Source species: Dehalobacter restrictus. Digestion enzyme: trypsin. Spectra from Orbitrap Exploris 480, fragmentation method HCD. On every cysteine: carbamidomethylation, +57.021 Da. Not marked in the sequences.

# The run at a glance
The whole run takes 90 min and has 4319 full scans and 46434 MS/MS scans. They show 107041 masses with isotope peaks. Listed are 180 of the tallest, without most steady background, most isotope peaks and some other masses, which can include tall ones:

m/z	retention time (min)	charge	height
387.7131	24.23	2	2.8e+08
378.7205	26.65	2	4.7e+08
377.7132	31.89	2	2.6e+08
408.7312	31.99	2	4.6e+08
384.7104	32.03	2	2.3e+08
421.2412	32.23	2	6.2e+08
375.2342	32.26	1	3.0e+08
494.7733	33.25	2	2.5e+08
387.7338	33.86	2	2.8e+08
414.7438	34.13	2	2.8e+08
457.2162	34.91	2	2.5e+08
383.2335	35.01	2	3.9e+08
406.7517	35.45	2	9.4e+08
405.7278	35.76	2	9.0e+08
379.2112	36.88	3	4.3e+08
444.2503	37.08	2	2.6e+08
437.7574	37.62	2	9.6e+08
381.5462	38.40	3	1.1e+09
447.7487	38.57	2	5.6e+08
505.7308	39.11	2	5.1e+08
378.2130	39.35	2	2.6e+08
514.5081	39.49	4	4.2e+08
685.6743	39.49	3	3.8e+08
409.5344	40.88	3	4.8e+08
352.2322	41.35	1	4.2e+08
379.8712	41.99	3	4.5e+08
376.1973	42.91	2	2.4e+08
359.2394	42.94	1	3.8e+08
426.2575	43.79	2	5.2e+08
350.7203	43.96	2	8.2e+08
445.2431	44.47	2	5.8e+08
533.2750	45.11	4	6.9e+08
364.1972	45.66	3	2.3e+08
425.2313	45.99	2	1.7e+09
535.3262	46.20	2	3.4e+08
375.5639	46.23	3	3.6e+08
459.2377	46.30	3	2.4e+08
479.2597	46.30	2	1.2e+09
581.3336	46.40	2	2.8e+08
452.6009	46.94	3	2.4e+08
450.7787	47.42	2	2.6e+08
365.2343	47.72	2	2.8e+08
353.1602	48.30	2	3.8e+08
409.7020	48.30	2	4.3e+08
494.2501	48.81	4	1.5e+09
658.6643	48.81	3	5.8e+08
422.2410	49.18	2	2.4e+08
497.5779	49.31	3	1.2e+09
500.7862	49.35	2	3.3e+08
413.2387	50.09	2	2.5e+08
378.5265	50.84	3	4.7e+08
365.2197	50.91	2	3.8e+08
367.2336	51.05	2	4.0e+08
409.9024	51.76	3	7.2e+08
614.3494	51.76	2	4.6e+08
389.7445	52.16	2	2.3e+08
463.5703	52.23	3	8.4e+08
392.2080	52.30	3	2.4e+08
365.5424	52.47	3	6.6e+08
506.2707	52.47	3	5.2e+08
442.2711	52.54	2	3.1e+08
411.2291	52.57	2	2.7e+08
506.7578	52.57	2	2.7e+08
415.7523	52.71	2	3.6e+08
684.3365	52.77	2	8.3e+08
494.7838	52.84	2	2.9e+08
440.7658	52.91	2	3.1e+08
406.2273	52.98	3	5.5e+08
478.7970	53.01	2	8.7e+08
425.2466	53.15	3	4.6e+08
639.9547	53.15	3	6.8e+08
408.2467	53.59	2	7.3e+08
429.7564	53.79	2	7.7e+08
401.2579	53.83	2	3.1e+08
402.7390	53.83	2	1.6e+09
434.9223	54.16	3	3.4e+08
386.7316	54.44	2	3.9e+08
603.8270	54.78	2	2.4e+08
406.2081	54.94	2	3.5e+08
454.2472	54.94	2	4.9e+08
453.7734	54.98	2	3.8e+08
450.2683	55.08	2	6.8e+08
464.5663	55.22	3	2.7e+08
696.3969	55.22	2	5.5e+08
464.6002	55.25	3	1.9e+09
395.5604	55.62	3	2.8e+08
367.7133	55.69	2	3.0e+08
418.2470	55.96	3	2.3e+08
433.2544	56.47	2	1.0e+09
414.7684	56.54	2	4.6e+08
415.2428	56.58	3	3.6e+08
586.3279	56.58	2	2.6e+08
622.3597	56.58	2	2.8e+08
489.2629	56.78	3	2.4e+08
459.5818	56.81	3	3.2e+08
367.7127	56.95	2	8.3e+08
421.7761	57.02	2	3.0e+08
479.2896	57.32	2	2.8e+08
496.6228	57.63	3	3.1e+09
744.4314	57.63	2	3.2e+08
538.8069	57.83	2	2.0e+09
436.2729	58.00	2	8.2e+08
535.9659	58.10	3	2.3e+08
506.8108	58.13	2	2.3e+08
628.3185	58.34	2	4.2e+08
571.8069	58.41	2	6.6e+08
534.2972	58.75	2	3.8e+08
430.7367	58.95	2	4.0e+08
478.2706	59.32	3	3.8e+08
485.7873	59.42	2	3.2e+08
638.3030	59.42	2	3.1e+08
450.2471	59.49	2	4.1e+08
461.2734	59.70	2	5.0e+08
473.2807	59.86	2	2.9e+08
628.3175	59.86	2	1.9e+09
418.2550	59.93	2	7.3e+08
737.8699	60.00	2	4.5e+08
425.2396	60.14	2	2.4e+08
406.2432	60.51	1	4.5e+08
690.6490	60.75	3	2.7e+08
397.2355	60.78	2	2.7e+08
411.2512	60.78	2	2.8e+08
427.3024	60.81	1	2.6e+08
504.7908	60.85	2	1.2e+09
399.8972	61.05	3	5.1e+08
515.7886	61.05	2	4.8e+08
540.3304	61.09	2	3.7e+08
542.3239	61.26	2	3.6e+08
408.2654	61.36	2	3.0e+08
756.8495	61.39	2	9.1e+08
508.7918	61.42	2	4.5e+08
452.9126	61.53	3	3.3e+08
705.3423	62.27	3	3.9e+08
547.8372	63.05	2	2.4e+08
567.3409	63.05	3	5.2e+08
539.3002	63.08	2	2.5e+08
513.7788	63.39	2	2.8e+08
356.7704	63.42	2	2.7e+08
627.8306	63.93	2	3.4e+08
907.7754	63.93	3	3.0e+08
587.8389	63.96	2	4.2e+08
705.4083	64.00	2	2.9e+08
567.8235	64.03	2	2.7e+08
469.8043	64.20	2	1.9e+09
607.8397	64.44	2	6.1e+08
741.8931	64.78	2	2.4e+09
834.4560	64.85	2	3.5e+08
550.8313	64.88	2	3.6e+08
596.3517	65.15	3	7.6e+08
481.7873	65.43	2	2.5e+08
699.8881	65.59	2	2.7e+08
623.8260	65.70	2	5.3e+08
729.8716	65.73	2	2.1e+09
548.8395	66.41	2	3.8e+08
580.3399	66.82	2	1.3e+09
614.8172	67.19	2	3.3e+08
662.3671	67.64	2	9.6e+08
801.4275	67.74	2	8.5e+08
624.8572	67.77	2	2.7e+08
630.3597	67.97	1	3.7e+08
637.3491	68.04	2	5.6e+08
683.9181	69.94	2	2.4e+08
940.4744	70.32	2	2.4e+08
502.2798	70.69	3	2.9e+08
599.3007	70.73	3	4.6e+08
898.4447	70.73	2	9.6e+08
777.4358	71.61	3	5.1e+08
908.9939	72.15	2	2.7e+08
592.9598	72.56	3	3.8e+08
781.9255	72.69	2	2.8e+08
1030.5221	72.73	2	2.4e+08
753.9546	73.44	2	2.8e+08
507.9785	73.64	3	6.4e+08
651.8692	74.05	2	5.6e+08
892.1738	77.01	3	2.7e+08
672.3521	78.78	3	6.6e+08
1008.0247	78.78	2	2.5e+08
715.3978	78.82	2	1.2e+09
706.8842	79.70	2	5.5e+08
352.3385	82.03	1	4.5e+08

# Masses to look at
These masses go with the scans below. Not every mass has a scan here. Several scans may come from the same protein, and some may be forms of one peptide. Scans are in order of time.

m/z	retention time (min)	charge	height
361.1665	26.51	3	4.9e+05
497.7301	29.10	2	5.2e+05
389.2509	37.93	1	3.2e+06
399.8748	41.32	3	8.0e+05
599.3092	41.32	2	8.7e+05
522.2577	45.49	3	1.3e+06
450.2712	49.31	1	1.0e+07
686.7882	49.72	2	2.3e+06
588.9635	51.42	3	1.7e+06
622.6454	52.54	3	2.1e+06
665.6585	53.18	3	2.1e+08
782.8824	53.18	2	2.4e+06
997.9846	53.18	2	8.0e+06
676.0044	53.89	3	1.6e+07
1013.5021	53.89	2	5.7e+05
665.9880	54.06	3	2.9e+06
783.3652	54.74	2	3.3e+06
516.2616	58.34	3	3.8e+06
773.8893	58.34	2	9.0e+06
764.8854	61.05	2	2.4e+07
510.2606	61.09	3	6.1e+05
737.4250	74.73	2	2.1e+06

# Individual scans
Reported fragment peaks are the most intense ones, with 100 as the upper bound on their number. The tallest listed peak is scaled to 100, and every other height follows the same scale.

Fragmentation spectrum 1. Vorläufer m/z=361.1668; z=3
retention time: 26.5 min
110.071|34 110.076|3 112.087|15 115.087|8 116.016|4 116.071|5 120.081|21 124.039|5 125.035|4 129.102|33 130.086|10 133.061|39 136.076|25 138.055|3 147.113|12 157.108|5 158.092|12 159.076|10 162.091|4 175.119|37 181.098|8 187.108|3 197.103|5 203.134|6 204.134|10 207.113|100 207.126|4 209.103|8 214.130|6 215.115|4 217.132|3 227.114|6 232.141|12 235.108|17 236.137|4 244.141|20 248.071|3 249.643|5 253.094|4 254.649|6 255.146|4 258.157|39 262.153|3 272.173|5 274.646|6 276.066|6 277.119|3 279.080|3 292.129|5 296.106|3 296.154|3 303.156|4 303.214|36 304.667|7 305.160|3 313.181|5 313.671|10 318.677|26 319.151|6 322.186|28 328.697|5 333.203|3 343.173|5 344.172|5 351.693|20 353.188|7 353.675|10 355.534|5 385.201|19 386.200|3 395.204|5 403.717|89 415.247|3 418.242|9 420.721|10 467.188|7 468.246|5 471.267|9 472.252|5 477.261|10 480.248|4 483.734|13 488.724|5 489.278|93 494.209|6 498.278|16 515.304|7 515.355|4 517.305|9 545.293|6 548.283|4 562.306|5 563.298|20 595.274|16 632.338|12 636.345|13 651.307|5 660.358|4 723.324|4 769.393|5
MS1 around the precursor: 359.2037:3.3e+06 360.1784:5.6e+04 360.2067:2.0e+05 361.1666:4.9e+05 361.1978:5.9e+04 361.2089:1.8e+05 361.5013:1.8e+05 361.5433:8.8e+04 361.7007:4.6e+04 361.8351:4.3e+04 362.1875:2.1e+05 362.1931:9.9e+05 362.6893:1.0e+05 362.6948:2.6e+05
Assignments:
175.119  y(1)
262.153  y(2)
515.304  y(4)
258.157  y(4)++
322.186  y(5)++
403.717  y(6)++
483.734  y(7)++
276.066  b(2)
157.108  y(1)-H2O
158.092  y(1)-NH3
244.141  y(2)-H2O
498.278  y(4)-NH3
249.643  y(4)-NH3++
313.181  y(5)-H2O++
313.671  y(5)-NH3++
395.204  y(6)-NH3++
248.071  a(2)
112.087  R-NH3 immonium
136.076  Y immonium
Hits:
* DCYQPRSR (99%)
Source protein: Zinc-binding protein (GQ588_13545, A0A857DJQ1)

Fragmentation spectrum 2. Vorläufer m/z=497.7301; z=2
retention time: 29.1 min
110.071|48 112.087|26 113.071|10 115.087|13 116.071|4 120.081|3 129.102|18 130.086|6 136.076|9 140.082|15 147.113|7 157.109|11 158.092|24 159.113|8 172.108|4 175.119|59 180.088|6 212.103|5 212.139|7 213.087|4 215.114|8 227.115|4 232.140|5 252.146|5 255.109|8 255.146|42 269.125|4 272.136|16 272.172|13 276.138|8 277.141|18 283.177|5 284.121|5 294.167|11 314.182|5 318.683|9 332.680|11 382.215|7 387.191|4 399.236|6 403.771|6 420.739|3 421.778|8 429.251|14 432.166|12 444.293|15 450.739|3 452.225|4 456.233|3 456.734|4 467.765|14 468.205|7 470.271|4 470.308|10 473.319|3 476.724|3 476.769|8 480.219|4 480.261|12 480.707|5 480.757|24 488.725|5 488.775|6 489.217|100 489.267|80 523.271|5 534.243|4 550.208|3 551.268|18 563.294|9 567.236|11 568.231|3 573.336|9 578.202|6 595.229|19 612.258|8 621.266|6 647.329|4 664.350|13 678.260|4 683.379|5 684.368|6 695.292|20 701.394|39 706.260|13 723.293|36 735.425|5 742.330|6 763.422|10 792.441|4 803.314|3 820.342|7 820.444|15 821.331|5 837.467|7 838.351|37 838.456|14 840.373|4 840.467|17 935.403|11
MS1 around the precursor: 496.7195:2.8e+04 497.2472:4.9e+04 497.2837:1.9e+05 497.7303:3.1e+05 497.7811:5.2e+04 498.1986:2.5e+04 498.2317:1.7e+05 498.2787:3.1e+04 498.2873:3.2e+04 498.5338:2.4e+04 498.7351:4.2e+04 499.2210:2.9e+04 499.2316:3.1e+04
Assignments:
175.119  y(1)
272.172  y(2)
563.294  y(4)
838.351  y(6)
272.136  b(2)
432.166  b(3)
595.229  b(4)
723.293  b(5)
820.342  b(6)
157.109  y(1)-H2O
158.092  y(1)-NH3
255.146  y(2)-NH3
821.331  y(6)-NH3
255.109  b(2)-NH3
578.202  b(4)-NH3
706.260  b(5)-NH3
803.314  b(6)-NH3
567.236  a(4)
695.292  a(5)
488.725  precursor-H2O++
489.217  precursor-NH3++
112.087  R-NH3 immonium
136.076  Y immonium
Hits:
* RDCYQPR (99%)
Source protein: Zinc-binding protein (GQ588_13545, A0A857DJQ1)

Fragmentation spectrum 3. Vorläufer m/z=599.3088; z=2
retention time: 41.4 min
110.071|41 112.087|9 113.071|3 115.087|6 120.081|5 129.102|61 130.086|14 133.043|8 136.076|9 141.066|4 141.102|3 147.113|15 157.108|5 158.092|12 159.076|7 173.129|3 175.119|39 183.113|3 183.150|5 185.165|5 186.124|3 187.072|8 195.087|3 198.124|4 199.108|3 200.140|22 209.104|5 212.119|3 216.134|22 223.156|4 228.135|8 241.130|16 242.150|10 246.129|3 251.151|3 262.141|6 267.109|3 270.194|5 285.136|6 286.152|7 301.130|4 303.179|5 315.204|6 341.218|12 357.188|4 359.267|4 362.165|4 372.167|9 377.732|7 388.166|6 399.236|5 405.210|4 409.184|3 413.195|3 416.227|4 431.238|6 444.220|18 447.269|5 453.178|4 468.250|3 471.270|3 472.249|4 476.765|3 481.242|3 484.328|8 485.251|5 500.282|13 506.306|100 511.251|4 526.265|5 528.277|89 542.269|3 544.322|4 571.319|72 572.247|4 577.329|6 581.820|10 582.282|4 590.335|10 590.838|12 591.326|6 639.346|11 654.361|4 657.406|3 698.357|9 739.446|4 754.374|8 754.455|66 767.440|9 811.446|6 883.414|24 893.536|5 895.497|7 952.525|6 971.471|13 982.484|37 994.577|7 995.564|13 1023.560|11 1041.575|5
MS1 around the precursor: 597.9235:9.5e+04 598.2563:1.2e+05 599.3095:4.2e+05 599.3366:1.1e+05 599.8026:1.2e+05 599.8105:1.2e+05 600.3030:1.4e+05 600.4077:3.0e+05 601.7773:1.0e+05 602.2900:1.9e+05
Assignments:
175.119  y(1)
526.265  y(4)
639.346  y(5)
754.374  y(6)
883.414  y(7)
982.484  y(8)
216.134  b(2)
315.204  b(3)
157.108  y(1)-H2O
158.092  y(1)-NH3
198.124  b(2)-H2O
199.108  b(2)-NH3
112.087  R-NH3 immonium
136.076  Y immonium
Hits:
* SKVEDIYSTR (98%)
Source protein: TetR family transcriptional regulator (GQ588_04555, A0A857DH62)
Probable co-eluting peptide: NICLVGHGGSGK (2+, m/z 599.80): y(1) 147.113, b(2) 228.135, b(3) 388.166, y(5) 405.210, y(6) 542.269, y(8) 698.357, y(9) 811.446, y(10) 971.471

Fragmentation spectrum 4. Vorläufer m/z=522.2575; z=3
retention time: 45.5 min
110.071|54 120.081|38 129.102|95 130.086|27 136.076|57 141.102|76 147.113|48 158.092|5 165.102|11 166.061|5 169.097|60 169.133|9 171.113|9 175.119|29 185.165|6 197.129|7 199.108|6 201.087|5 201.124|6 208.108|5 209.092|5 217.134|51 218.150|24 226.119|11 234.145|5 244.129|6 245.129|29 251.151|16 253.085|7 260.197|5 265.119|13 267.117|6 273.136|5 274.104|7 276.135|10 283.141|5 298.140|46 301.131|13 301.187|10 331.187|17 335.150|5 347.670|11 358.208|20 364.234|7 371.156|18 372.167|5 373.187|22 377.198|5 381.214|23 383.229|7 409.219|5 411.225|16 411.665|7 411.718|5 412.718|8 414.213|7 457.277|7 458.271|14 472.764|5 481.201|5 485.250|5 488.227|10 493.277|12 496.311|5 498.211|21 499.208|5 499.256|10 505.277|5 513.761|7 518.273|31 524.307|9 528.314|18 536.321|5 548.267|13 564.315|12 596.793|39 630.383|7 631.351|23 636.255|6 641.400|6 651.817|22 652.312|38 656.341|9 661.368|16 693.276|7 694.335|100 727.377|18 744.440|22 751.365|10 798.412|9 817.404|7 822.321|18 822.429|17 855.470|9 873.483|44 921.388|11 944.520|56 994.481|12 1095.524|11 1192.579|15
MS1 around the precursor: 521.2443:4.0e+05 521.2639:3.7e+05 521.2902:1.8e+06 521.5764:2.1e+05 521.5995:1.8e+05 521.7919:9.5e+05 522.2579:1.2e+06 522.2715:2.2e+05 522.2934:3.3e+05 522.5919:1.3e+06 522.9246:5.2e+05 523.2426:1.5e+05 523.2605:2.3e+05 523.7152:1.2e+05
Assignments:
175.119  y(1)
335.150  y(2)
498.211  y(3)
694.335  y(5)
347.670  y(5)++
822.429  y(6)
411.718  y(6)++
994.481  y(8)
1095.524  y(9)
548.267  y(9)++
1192.579  y(10)
596.793  y(10)++
245.129  b(2)
373.187  b(3)
158.092  y(1)-NH3
651.817  y(11)-H2O++
652.312  y(11)-NH3++
217.134  a(2)
274.104  int(TGD)
371.156  int(PTGD)
120.081  F immonium
136.076  Y immonium
Hits:
* PFQPTGDKPVYCR (99%)
Source protein: Zinc-binding protein (GQ588_13545, A0A857DJQ1)

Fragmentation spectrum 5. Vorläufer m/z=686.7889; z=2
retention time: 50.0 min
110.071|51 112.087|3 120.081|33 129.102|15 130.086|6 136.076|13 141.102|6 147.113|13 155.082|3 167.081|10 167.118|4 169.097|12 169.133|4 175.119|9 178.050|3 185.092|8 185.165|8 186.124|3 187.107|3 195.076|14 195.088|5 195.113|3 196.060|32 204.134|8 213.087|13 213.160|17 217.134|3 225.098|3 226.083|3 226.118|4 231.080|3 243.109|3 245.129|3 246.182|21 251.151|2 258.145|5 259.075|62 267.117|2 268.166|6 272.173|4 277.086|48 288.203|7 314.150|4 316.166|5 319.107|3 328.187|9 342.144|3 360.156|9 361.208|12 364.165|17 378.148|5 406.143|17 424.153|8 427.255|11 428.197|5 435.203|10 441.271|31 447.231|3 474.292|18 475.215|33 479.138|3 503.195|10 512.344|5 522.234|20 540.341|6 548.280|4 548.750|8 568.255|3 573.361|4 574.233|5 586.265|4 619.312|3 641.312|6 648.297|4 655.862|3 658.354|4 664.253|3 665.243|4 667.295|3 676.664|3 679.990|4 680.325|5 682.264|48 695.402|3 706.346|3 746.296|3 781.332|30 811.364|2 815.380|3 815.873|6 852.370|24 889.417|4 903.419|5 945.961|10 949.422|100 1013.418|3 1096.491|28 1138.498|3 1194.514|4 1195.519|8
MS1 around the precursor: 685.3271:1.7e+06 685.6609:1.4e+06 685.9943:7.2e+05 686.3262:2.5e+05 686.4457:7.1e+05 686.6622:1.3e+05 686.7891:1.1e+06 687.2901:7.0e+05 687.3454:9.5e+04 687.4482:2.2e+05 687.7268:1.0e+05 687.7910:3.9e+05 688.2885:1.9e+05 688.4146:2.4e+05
Assignments:
147.113  y(1)
204.134  y(2)
364.165  y(3)
435.203  y(4)
522.234  y(5)
682.264  y(6)
781.332  y(7)
852.370  y(8)
949.422  y(9)
475.215  y(9)++
1096.491  y(10)
548.750  y(10)++
277.086  b(2)
424.153  b(3)
129.102  y(1)-H2O
130.086  y(1)-NH3
186.124  y(2)-H2O
187.107  y(2)-NH3
664.253  y(6)-H2O
665.243  y(6)-NH3
213.087  b(2)-CH4SO
259.075  b(2)-H2O
360.156  b(3)-CH4SO
406.143  b(3)-H2O
503.195  b(4)-H2O
574.233  b(5)-H2O
141.102  int(PA-CO)
169.097  int(PA)
217.134  int(FP-CO)
245.129  int(FP)
268.166  int(PAV)
316.166  int(FPA)
319.107  int(CSA)
428.197  int(PAVC)
479.138  int(CSAC)
586.265  int(PAVCSA)
120.081  F immonium
Hits:
* EM[Oxidation]FPAVCSACGK (99%)
Source protein: Zinc-binding protein (GQ588_13545, A0A857DJQ1)

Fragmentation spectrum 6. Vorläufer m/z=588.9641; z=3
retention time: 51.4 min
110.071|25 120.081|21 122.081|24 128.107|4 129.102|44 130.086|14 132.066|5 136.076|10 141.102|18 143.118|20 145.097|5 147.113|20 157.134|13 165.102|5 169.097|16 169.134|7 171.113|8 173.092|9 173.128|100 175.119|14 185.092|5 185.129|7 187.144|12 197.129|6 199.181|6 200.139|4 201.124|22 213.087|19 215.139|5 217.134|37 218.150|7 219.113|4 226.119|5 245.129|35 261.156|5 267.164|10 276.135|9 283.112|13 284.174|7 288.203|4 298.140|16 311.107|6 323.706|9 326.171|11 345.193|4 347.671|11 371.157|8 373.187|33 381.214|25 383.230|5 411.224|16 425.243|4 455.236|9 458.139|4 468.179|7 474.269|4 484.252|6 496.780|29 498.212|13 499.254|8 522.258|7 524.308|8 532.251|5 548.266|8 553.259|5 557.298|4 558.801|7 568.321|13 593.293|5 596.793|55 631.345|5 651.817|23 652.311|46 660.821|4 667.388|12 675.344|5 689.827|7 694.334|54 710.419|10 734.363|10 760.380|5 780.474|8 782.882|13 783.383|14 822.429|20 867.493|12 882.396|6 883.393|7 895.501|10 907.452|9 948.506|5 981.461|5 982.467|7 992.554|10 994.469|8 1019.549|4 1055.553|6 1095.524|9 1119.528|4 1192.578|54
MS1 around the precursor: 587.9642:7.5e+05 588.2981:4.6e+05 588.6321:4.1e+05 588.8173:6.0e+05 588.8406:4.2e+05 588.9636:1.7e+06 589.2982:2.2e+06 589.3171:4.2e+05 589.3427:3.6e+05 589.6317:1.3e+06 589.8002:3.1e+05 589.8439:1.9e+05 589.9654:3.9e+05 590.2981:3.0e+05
Compared with scan 4, the neutral mass is about 200.12 Da heavier. Shared peaks include scan 4's y(5), y(5)++, y(6), y(8), y(9), y(9)++, y(10) and y(10)++.
Assignments:
175.119  y(1)
498.212  y(3)
694.334  y(5)
347.671  y(5)++
822.429  y(6)
994.469  y(8)
1095.524  y(9)
548.266  y(9)++
1192.578  y(10)
596.793  y(10)++
660.821  y(11)++
734.363  y(12)++
782.882  y(13)++
522.258  y(13)+++
201.124  b(2)
651.817  y(11)-H2O++
652.311  y(11)-NH3++
173.128  a(2)
371.157  int(PTGD)
373.187  int(PFQ)
499.254  int(PTGDK)
120.081  F immonium
136.076  Y immonium
783.383  y(13)++ 13C
Hits:
* TVPFQPTGDKPVYCR (99%)
Source protein: Zinc-binding protein (GQ588_13545, A0A857DJQ1)

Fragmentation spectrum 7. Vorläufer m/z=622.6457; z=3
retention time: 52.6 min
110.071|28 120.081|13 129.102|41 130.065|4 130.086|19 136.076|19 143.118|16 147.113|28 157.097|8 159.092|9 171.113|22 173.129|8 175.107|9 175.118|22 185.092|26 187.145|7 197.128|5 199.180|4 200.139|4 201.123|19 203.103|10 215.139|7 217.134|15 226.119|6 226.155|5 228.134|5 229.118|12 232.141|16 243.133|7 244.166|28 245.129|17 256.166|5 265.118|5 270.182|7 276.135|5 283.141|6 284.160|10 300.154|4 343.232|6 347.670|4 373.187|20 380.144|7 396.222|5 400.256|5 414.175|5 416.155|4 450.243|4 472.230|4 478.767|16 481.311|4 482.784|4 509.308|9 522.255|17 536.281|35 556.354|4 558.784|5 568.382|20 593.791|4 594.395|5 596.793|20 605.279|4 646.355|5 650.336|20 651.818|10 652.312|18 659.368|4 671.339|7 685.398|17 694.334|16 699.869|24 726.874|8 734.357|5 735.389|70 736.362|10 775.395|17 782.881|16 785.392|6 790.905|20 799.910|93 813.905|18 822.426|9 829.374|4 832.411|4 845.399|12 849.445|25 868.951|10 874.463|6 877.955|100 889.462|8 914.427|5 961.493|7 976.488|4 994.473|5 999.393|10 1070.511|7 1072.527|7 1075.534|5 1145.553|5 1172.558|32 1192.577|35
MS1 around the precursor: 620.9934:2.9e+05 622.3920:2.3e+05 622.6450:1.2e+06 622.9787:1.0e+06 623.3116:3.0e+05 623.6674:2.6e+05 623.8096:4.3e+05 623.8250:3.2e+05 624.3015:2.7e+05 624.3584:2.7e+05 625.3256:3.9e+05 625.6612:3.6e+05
Relative to scan 6, this peptide measures about 101.04 Da heavier. The peaks in common include scan 6's y(5)++, y(6), y(8), y(10), y(10)++, y(12)++, y(13)++ and y(13)+++.
Assignments:
175.118  y(1)
694.334  y(5)
347.670  y(5)++
822.426  y(6)
994.473  y(8)
1192.577  y(10)
596.793  y(10)++
734.357  y(12)++
782.881  y(13)++
522.255  y(13)+++
832.411  y(14)++
203.103  b(2)
651.818  y(11)-H2O++
652.312  y(11)-NH3++
185.092  b(2)-H2O
284.160  b(3)-H2O
175.107  a(2)
120.081  F immonium
136.076  Y immonium
Hits:
* TTVPFQPTGDKPVYCR (99%)
Source protein: Zinc-binding protein (GQ588_13545, A0A857DJQ1)

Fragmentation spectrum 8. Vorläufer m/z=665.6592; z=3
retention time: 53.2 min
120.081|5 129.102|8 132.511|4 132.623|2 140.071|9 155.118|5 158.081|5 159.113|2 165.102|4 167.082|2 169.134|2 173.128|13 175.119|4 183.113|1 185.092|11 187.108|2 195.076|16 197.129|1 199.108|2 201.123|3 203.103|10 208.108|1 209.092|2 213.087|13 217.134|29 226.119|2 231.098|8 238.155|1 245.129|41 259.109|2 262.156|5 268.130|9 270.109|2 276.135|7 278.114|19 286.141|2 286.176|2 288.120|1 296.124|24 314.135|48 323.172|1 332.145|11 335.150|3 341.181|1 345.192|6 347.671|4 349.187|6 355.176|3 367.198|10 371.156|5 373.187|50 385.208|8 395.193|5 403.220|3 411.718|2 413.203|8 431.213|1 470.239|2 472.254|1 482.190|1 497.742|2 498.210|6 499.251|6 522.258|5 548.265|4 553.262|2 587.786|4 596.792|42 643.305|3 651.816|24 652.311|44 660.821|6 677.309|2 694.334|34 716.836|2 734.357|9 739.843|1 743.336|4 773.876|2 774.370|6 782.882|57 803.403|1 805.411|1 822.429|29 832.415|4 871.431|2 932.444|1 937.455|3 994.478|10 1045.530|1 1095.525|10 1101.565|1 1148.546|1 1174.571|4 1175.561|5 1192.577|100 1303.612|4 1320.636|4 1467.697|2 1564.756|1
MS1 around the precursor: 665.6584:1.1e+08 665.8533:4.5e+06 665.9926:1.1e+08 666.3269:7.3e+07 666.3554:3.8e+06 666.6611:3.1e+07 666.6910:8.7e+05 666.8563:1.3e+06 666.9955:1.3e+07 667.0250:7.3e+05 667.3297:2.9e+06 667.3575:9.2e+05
Compared with scan 7, this peptide measures about 129.04 Da heavier. Shared peaks include that scan's y(5)++, y(6), y(8), y(10), y(10)++, y(12)++, y(13)++ and y(14)++. Moved by the same mass: scan 7's b(2) to 332.145 (b(3) here).
Assignments:
175.119  y(1)
335.150  y(2)
498.210  y(3)
694.334  y(5)
347.671  y(5)++
822.429  y(6)
411.718  y(6)++
937.455  y(7)
994.478  y(8)
497.742  y(8)++
1095.525  y(9)
548.265  y(9)++
1192.577  y(10)
596.792  y(10)++
1320.636  y(11)
660.821  y(11)++
1467.697  y(12)
734.357  y(12)++
1564.756  y(13)
782.882  y(13)++
832.415  y(14)++
231.098  b(2)
332.145  b(3)
431.213  b(4)
677.309  y(5)-NH3
1174.571  y(10)-H2O
1175.561  y(10)-NH3
587.786  y(10)-H2O++
1303.612  y(11)-NH3
651.816  y(11)-H2O++
652.311  y(11)-NH3++
773.876  y(13)-H2O++
774.370  y(13)-NH3++
213.087  b(2)-H2O
314.135  b(3)-H2O
413.203  b(4)-H2O
203.103  a(2)
403.220  a(4)
169.134  int(VP-CO)
173.128  int(TV-CO)
183.113  int(TV-H2O)
197.129  int(VP)
199.108  int(PT)
201.123  int(TV)
217.134  int(PF-CO)
226.119  int(QP)
245.129  int(PF)
276.135  int(FQ)
341.181  int(DKP)
371.156  int(PTGD)
373.187  int(PFQ)
470.239  int(PFQP)
472.254  int(VPFQ)
499.251  int(PTGDK)
120.081  F immonium
Hits:
* ETTVPFQPTGDKPVYCR (99%)
Source protein: Zinc-binding protein (GQ588_13545, A0A857DJQ1)

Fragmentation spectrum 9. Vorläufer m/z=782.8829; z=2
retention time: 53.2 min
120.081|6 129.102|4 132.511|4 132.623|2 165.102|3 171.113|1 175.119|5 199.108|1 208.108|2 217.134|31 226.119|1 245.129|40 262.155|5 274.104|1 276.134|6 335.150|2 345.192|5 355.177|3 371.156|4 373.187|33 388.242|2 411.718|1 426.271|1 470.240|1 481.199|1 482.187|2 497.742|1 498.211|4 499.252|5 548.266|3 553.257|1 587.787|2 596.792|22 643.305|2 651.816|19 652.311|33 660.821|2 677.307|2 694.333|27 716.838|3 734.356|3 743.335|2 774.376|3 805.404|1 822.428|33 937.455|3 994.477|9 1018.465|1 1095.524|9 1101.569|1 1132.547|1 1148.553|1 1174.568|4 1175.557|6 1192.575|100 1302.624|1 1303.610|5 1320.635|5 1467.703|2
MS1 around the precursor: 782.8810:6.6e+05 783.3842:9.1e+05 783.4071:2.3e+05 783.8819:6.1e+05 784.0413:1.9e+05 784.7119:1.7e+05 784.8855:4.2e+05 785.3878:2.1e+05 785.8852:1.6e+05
The same neutral mass as scan 4, at another charge, but 8 min later. Recurring here: that scan's y(5), y(6), y(6)++, y(8), y(9), y(9)++, y(10) and y(10)++.
Assignments:
175.119  y(1)
335.150  y(2)
498.211  y(3)
694.333  y(5)
822.428  y(6)
411.718  y(6)++
937.455  y(7)
994.477  y(8)
497.742  y(8)++
1095.524  y(9)
548.266  y(9)++
1192.575  y(10)
596.792  y(10)++
1320.635  y(11)
660.821  y(11)++
1467.703  y(12)
734.356  y(12)++
245.129  b(2)
373.187  b(3)
470.240  b(4)
743.335  b(7)
677.307  y(5)-NH3
805.404  y(6)-NH3
1174.568  y(10)-H2O
1175.557  y(10)-NH3
587.787  y(10)-H2O++
1302.624  y(11)-H2O
1303.610  y(11)-NH3
651.816  y(11)-H2O++
652.311  y(11)-NH3++
355.177  b(3)-H2O
217.134  a(2)
345.192  a(3)
171.113  int(PT-CO)
199.108  int(PT)
226.119  int(QP)
274.104  int(TGD)
276.134  int(FQ)
371.156  int(PTGD)
499.252  int(PTGDK)
120.081  F immonium
Hits:
* PFQPTGDKPVYCR (99%)
Source protein: Zinc-binding protein (GQ588_13545, A0A857DJQ1)

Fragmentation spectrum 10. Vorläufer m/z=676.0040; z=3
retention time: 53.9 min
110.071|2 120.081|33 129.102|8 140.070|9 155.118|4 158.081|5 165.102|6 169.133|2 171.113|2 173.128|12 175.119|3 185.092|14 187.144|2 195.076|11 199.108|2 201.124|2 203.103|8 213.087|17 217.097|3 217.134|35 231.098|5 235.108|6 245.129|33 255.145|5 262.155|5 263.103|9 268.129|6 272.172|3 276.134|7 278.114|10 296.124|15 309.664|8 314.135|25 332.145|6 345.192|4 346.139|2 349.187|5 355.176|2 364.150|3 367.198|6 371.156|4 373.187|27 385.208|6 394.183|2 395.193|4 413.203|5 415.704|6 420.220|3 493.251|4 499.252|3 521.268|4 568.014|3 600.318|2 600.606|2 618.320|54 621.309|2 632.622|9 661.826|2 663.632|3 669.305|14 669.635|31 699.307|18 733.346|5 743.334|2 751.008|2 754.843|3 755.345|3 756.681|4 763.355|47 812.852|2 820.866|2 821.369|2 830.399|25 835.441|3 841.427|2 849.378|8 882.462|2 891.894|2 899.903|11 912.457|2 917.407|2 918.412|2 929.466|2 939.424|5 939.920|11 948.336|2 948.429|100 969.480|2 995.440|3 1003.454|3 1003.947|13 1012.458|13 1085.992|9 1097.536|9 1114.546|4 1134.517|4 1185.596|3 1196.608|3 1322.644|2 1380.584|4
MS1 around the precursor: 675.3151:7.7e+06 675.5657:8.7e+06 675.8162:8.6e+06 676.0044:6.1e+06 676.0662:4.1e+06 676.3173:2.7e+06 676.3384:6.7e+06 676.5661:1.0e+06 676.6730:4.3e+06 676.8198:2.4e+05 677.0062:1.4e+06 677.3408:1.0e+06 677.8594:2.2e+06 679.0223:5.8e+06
Assignments:
175.119  y(1)
420.220  y(4)
521.268  y(5)
618.320  y(6)
309.664  y(6)++
733.346  y(7)
830.399  y(8)
415.704  y(8)++
929.466  y(9)
1114.546  y(11)
1322.644  y(13)
661.826  y(13)++
882.462  y(17)++
263.103  b(2)
364.150  b(3)
841.427  b(7)
912.457  b(8)
969.480  b(9)
1097.536  b(10)
1196.608  b(11)
346.139  b(3)-H2O
235.108  a(2)
296.124  int(DPT-H2O)
314.135  int(DPT)
394.183  int(HAGQ)
110.071  H immonium
120.081  F immonium
Hits:
* FDTLQVHAGQVPDPTTGSR (99%)
Source protein: Homocysteine synthase (GQ588_12630, A0A857DKU1)

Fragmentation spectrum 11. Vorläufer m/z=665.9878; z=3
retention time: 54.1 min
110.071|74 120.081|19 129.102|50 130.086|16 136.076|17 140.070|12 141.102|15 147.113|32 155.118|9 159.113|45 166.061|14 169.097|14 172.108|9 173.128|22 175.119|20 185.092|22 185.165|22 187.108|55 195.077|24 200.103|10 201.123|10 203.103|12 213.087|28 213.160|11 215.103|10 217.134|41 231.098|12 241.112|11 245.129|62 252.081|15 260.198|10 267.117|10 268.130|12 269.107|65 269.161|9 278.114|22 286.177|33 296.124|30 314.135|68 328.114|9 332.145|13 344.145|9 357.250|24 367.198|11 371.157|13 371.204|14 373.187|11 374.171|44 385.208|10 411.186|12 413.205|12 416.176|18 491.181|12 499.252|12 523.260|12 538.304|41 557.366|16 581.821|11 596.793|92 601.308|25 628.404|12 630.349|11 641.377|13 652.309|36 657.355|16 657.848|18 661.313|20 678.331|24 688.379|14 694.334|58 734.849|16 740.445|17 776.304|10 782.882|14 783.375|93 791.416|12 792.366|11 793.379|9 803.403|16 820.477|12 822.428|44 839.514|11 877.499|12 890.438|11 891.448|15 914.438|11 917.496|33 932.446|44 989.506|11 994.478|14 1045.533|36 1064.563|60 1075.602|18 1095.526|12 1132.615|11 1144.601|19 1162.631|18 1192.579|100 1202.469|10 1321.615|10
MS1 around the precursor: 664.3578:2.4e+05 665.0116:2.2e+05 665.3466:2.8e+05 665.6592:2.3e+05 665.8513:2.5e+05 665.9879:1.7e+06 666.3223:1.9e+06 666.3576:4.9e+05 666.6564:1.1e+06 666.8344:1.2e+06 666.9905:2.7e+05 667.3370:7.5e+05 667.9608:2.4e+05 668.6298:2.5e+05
Compared with scan 8, the neutral mass is about 0.99 Da heavier. The peaks in common include scan 8's b(3), y(1), y(5), y(6), y(8), y(9), y(10) and y(10)++. Shifted by that mass, divided by the ion's charge: scan 8's y(11) to 1321.615, y(11)++ to 661.313, y(12)++ to 734.849, y(13)++ to 783.375.
Assignments:
175.119  y(1)
694.334  y(5)
822.428  y(6)
994.478  y(8)
1095.526  y(9)
1192.579  y(10)
596.793  y(10)++
1321.615  y(11)
661.313  y(11)++
734.849  y(12)++
783.375  y(13)++
231.098  b(2)
332.145  b(3)
652.309  y(11)-H2O++
213.087  b(2)-H2O
314.135  b(3)-H2O
413.205  b(4)-H2O
203.103  a(2)
371.157  int(PTGD)
374.171  int(PFQ[Deamidated])
499.252  int(PTGDK)
120.081  F immonium
136.076  Y immonium
Hits:
* ETTVPFQ[Deamidated]PTGDKPVYCR (99%)
Source protein: Zinc-binding protein (GQ588_13545, A0A857DJQ1)

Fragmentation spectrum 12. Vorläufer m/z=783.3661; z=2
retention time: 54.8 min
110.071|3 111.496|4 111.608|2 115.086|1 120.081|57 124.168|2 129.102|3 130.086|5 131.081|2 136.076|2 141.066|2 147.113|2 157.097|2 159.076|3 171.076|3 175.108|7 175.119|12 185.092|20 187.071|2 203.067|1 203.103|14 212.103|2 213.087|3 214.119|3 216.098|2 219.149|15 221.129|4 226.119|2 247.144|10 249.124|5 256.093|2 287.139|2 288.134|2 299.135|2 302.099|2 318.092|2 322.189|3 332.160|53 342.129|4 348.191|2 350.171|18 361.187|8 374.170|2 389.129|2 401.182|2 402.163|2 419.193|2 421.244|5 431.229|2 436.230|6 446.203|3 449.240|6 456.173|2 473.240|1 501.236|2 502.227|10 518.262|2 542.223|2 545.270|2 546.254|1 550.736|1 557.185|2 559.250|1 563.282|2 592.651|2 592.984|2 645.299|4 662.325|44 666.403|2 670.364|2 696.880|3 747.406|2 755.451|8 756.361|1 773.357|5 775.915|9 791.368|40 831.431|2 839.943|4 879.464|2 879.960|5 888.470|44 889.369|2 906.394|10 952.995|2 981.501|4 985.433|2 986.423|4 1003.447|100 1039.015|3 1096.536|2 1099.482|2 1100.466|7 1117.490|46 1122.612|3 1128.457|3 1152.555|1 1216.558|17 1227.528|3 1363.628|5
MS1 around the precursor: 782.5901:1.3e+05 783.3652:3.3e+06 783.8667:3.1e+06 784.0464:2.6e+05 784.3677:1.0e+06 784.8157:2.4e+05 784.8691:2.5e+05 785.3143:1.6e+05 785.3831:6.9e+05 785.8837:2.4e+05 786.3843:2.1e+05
Assignments:
175.119  y(1)
322.189  y(2)
436.230  y(3)
662.325  y(5)
791.368  y(6)
906.394  y(7)
1003.447  y(8)
502.227  y(8)++
1117.490  y(9)
559.250  y(9)++
1216.558  y(10)
1363.628  y(11)
203.103  b(2)
350.171  b(3)
449.240  b(4)
563.282  b(5)
645.299  y(5)-NH3
773.357  y(6)-H2O
889.369  y(7)-NH3
985.433  y(8)-H2O
986.423  y(8)-NH3
1099.482  y(9)-H2O
1100.466  y(9)-NH3
550.736  y(9)-NH3++
185.092  b(2)-H2O
332.160  b(3)-H2O
431.229  b(4)-H2O
545.270  b(5)-H2O
546.254  b(5)-NH3
175.108  a(2)
421.244  a(4)
212.103  int(NP)
213.087  int(PD)
214.119  int(VN)
219.149  int(FV-CO)
221.129  int(TF-CO)
247.144  int(FV)
249.124  int(TF)
342.129  int(PDE)
348.191  int(TFV)
361.187  int(FVN)
456.173  int(NPDE)
120.081  F immonium
Hits:
* TTFVNPDEPENFR (99%)
Source protein: Homocysteine synthase (GQ588_12630, A0A857DKU1)

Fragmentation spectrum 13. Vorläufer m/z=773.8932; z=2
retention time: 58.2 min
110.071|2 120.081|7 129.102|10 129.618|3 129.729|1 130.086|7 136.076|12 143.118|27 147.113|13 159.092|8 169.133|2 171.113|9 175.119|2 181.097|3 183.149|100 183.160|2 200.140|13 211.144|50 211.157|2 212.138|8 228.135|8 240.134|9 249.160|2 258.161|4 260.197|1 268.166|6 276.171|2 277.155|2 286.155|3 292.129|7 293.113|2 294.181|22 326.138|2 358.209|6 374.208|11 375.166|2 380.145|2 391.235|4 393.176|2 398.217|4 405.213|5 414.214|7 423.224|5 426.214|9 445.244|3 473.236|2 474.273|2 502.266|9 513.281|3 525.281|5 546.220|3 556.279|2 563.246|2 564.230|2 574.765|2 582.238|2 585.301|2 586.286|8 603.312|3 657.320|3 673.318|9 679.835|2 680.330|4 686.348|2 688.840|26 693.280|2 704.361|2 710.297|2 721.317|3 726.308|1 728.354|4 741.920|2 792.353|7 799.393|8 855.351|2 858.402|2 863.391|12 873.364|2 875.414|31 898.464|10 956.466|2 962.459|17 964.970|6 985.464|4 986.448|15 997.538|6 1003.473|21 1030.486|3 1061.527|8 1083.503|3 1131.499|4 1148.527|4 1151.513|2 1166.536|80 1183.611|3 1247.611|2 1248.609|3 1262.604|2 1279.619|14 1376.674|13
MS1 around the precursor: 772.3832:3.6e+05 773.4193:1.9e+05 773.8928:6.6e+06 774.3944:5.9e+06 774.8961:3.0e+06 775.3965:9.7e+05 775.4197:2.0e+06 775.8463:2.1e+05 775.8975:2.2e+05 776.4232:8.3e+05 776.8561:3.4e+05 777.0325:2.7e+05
Assignments:
147.113  y(1)
294.181  y(2)
423.224  y(3)
586.286  y(4)
673.318  y(5)
875.414  y(7)
1003.473  y(8)
1166.536  y(9)
1279.619  y(10)
1376.674  y(11)
688.840  y(11)++
171.113  b(2)
268.166  b(3)
129.102  y(1)-H2O
130.086  y(1)-NH3
276.171  y(2)-H2O
277.155  y(2)-NH3
405.213  y(3)-H2O
985.464  y(8)-H2O
986.448  y(8)-NH3
1148.527  y(9)-H2O
574.765  y(9)-H2O++
1262.604  y(10)-NH3
679.835  y(11)-H2O++
680.330  y(11)-NH3++
143.118  a(2)
183.149  int(PI-CO)
211.144  int(PI)
292.129  int(YQ)
293.113  int(YE)
374.208  int(PIY)
375.166  int(YQT-H2O)
380.145  int(SYE)
393.176  int(YQT)
502.266  int(PIYQ)
603.312  int(PIYQT)
704.361  int(PIYQTT)
120.081  F immonium
136.076  Y immonium
Hits:
* AVPIYQTTSYEFK (99%)
Source protein: Homocysteine synthase (GQ588_12630, A0A857DKU1)

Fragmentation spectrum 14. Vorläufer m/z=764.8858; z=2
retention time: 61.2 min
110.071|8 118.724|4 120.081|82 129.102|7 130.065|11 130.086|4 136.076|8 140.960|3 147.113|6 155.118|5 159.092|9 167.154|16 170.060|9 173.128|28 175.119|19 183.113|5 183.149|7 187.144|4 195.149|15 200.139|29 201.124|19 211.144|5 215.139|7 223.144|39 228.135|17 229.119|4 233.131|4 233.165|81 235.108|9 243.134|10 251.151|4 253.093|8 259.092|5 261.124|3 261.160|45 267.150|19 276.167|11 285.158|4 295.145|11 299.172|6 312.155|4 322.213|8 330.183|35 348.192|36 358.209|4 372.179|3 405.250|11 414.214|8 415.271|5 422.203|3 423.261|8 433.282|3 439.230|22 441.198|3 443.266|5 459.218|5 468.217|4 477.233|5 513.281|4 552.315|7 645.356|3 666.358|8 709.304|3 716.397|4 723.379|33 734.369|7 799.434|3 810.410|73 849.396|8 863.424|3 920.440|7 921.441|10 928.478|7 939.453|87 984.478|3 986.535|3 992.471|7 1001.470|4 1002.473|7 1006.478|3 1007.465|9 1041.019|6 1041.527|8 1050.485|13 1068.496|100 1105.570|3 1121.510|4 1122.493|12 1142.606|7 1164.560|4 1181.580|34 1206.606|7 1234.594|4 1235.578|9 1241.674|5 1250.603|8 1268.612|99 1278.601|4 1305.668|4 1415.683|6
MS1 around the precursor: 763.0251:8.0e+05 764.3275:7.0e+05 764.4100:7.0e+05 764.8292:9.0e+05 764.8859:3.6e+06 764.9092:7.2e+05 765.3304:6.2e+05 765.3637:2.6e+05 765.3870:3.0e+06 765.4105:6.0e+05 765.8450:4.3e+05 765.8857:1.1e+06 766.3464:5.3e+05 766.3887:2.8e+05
Assignments:
175.119  y(1)
276.167  y(2)
439.230  y(3)
552.315  y(4)
666.358  y(5)
723.379  y(6)
810.410  y(7)
939.453  y(8)
1068.496  y(9)
1181.580  y(10)
1268.612  y(11)
1415.683  y(12)
261.160  b(2)
348.192  b(3)
422.203  y(3)-NH3
921.441  y(8)-H2O
1050.485  y(9)-H2O
1164.560  y(10)-NH3
1250.603  y(11)-H2O
330.183  b(3)-H2O
443.266  b(4)-H2O
233.165  a(2)
173.128  int(SL-CO)
183.113  int(SL-H2O)
200.139  int(NI-CO)
201.124  int(SL)
215.139  int(LE-CO)
228.135  int(NI)
235.108  int(FS)
243.134  int(LE)
259.092  int(EE)
285.158  int(GNI)
372.179  int(LEE)
477.233  int(FSLE)
120.081  F immonium
136.076  Y immonium
Hits:
* LFSLEESGNIYTR (99%)
Source protein: Homocysteine synthase (GQ588_12630, A0A857DKU1)

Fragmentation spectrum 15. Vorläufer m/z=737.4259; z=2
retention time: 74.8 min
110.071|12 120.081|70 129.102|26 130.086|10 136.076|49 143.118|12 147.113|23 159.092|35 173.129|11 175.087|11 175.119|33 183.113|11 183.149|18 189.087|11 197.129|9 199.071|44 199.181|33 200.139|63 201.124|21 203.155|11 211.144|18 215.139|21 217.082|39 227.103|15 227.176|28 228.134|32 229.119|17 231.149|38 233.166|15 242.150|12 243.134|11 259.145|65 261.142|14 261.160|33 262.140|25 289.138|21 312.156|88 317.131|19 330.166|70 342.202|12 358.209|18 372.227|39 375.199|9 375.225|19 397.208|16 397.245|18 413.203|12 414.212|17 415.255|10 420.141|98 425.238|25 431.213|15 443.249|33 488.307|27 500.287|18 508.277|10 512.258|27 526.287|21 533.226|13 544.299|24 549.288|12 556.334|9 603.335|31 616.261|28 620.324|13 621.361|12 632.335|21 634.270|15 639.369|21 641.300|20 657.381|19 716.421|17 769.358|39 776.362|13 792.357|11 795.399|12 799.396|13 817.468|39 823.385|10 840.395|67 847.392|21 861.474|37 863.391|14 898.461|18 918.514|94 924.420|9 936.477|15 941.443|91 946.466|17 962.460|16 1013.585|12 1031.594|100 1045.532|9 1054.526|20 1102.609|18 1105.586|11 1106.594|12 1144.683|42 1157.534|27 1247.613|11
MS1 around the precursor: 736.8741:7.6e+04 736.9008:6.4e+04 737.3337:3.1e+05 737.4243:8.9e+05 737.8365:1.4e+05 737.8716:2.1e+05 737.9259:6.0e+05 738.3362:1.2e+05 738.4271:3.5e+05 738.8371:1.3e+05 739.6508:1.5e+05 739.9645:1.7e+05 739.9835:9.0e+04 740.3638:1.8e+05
Assignments:
147.113  y(1)
262.140  y(2)
375.225  y(3)
488.307  y(4)
603.335  y(5)
716.421  y(6)
817.468  y(7)
918.514  y(8)
1031.594  y(9)
1144.683  y(10)
217.082  b(2)
330.166  b(3)
443.249  b(4)
556.334  b(5)
657.381  b(6)
129.102  y(1)-H2O
130.086  y(1)-NH3
1013.585  y(9)-H2O
199.071  b(2)-H2O
312.156  b(3)-H2O
425.238  b(4)-H2O
639.369  b(6)-H2O
189.087  a(2)
415.255  a(4)
342.202  int(IDL)
431.213  int(TTID)
Hits:
* ESIILTTIDLIDK (99%)
Source protein: TetR family transcriptional regulator (GQ588_04555, A0A857DH62)

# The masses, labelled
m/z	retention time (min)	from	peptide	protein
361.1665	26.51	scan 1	DCYQPRSR	Zinc-binding protein (A0A857DJQ1)
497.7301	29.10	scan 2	RDCYQPR	Zinc-binding protein (A0A857DJQ1)
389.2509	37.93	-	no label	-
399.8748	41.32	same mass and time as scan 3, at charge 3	SKVEDIYSTR	TetR family transcriptional regulator (A0A857DH62)
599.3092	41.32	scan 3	SKVEDIYSTR	TetR family transcriptional regulator (A0A857DH62)
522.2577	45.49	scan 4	PFQPTGDKPVYCR	Zinc-binding protein (A0A857DJQ1)
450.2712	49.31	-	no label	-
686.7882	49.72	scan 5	EM[Oxidation]FPAVCSACGK	Zinc-binding protein (A0A857DJQ1)
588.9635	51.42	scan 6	TVPFQPTGDKPVYCR	Zinc-binding protein (A0A857DJQ1)
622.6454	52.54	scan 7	TTVPFQPTGDKPVYCR	Zinc-binding protein (A0A857DJQ1)
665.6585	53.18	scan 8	ETTVPFQPTGDKPVYCR	Zinc-binding protein (A0A857DJQ1)
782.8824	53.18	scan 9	PFQPTGDKPVYCR	Zinc-binding protein (A0A857DJQ1)
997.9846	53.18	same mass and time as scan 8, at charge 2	ETTVPFQPTGDKPVYCR	Zinc-binding protein (A0A857DJQ1)
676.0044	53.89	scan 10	FDTLQVHAGQVPDPTTGSR	Homocysteine synthase (A0A857DKU1)
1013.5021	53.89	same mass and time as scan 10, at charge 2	FDTLQVHAGQVPDPTTGSR	Homocysteine synthase (A0A857DKU1)
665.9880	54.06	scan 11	ETTVPFQ[Deamidated]PTGDKPVYCR	Zinc-binding protein (A0A857DJQ1)
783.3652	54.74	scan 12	TTFVNPDEPENFR	Homocysteine synthase (A0A857DKU1)
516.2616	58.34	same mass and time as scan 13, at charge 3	AVPIYQTTSYEFK	Homocysteine synthase (A0A857DKU1)
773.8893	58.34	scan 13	AVPIYQTTSYEFK	Homocysteine synthase (A0A857DKU1)
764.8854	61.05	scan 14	LFSLEESGNIYTR	Homocysteine synthase (A0A857DKU1)
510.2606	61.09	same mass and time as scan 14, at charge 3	LFSLEESGNIYTR	Homocysteine synthase (A0A857DKU1)
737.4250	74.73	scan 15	ESIILTTIDLIDK	TetR family transcriptional regulator (A0A857DH62)

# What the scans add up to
- Scans 1, 2, 4, 5, 6, 7, 8, 9 and 11: 7 peptides of Zinc-binding protein (GQ588_13545, A0A857DJQ1). These scans cover residues 60-96 of its 99 residues.
- Scans 3 and 15: 2 peptides of TetR family transcriptional regulator (GQ588_04555, A0A857DH62). These scans cover residues 9-21 and 117-126 of its 205 residues.
- Scans 10, 12, 13 and 14: 4 peptides of Homocysteine synthase (GQ588_12630, A0A857DKU1). These scans cover residues 8-39, 47-59 and 130-142 of its 427 residues.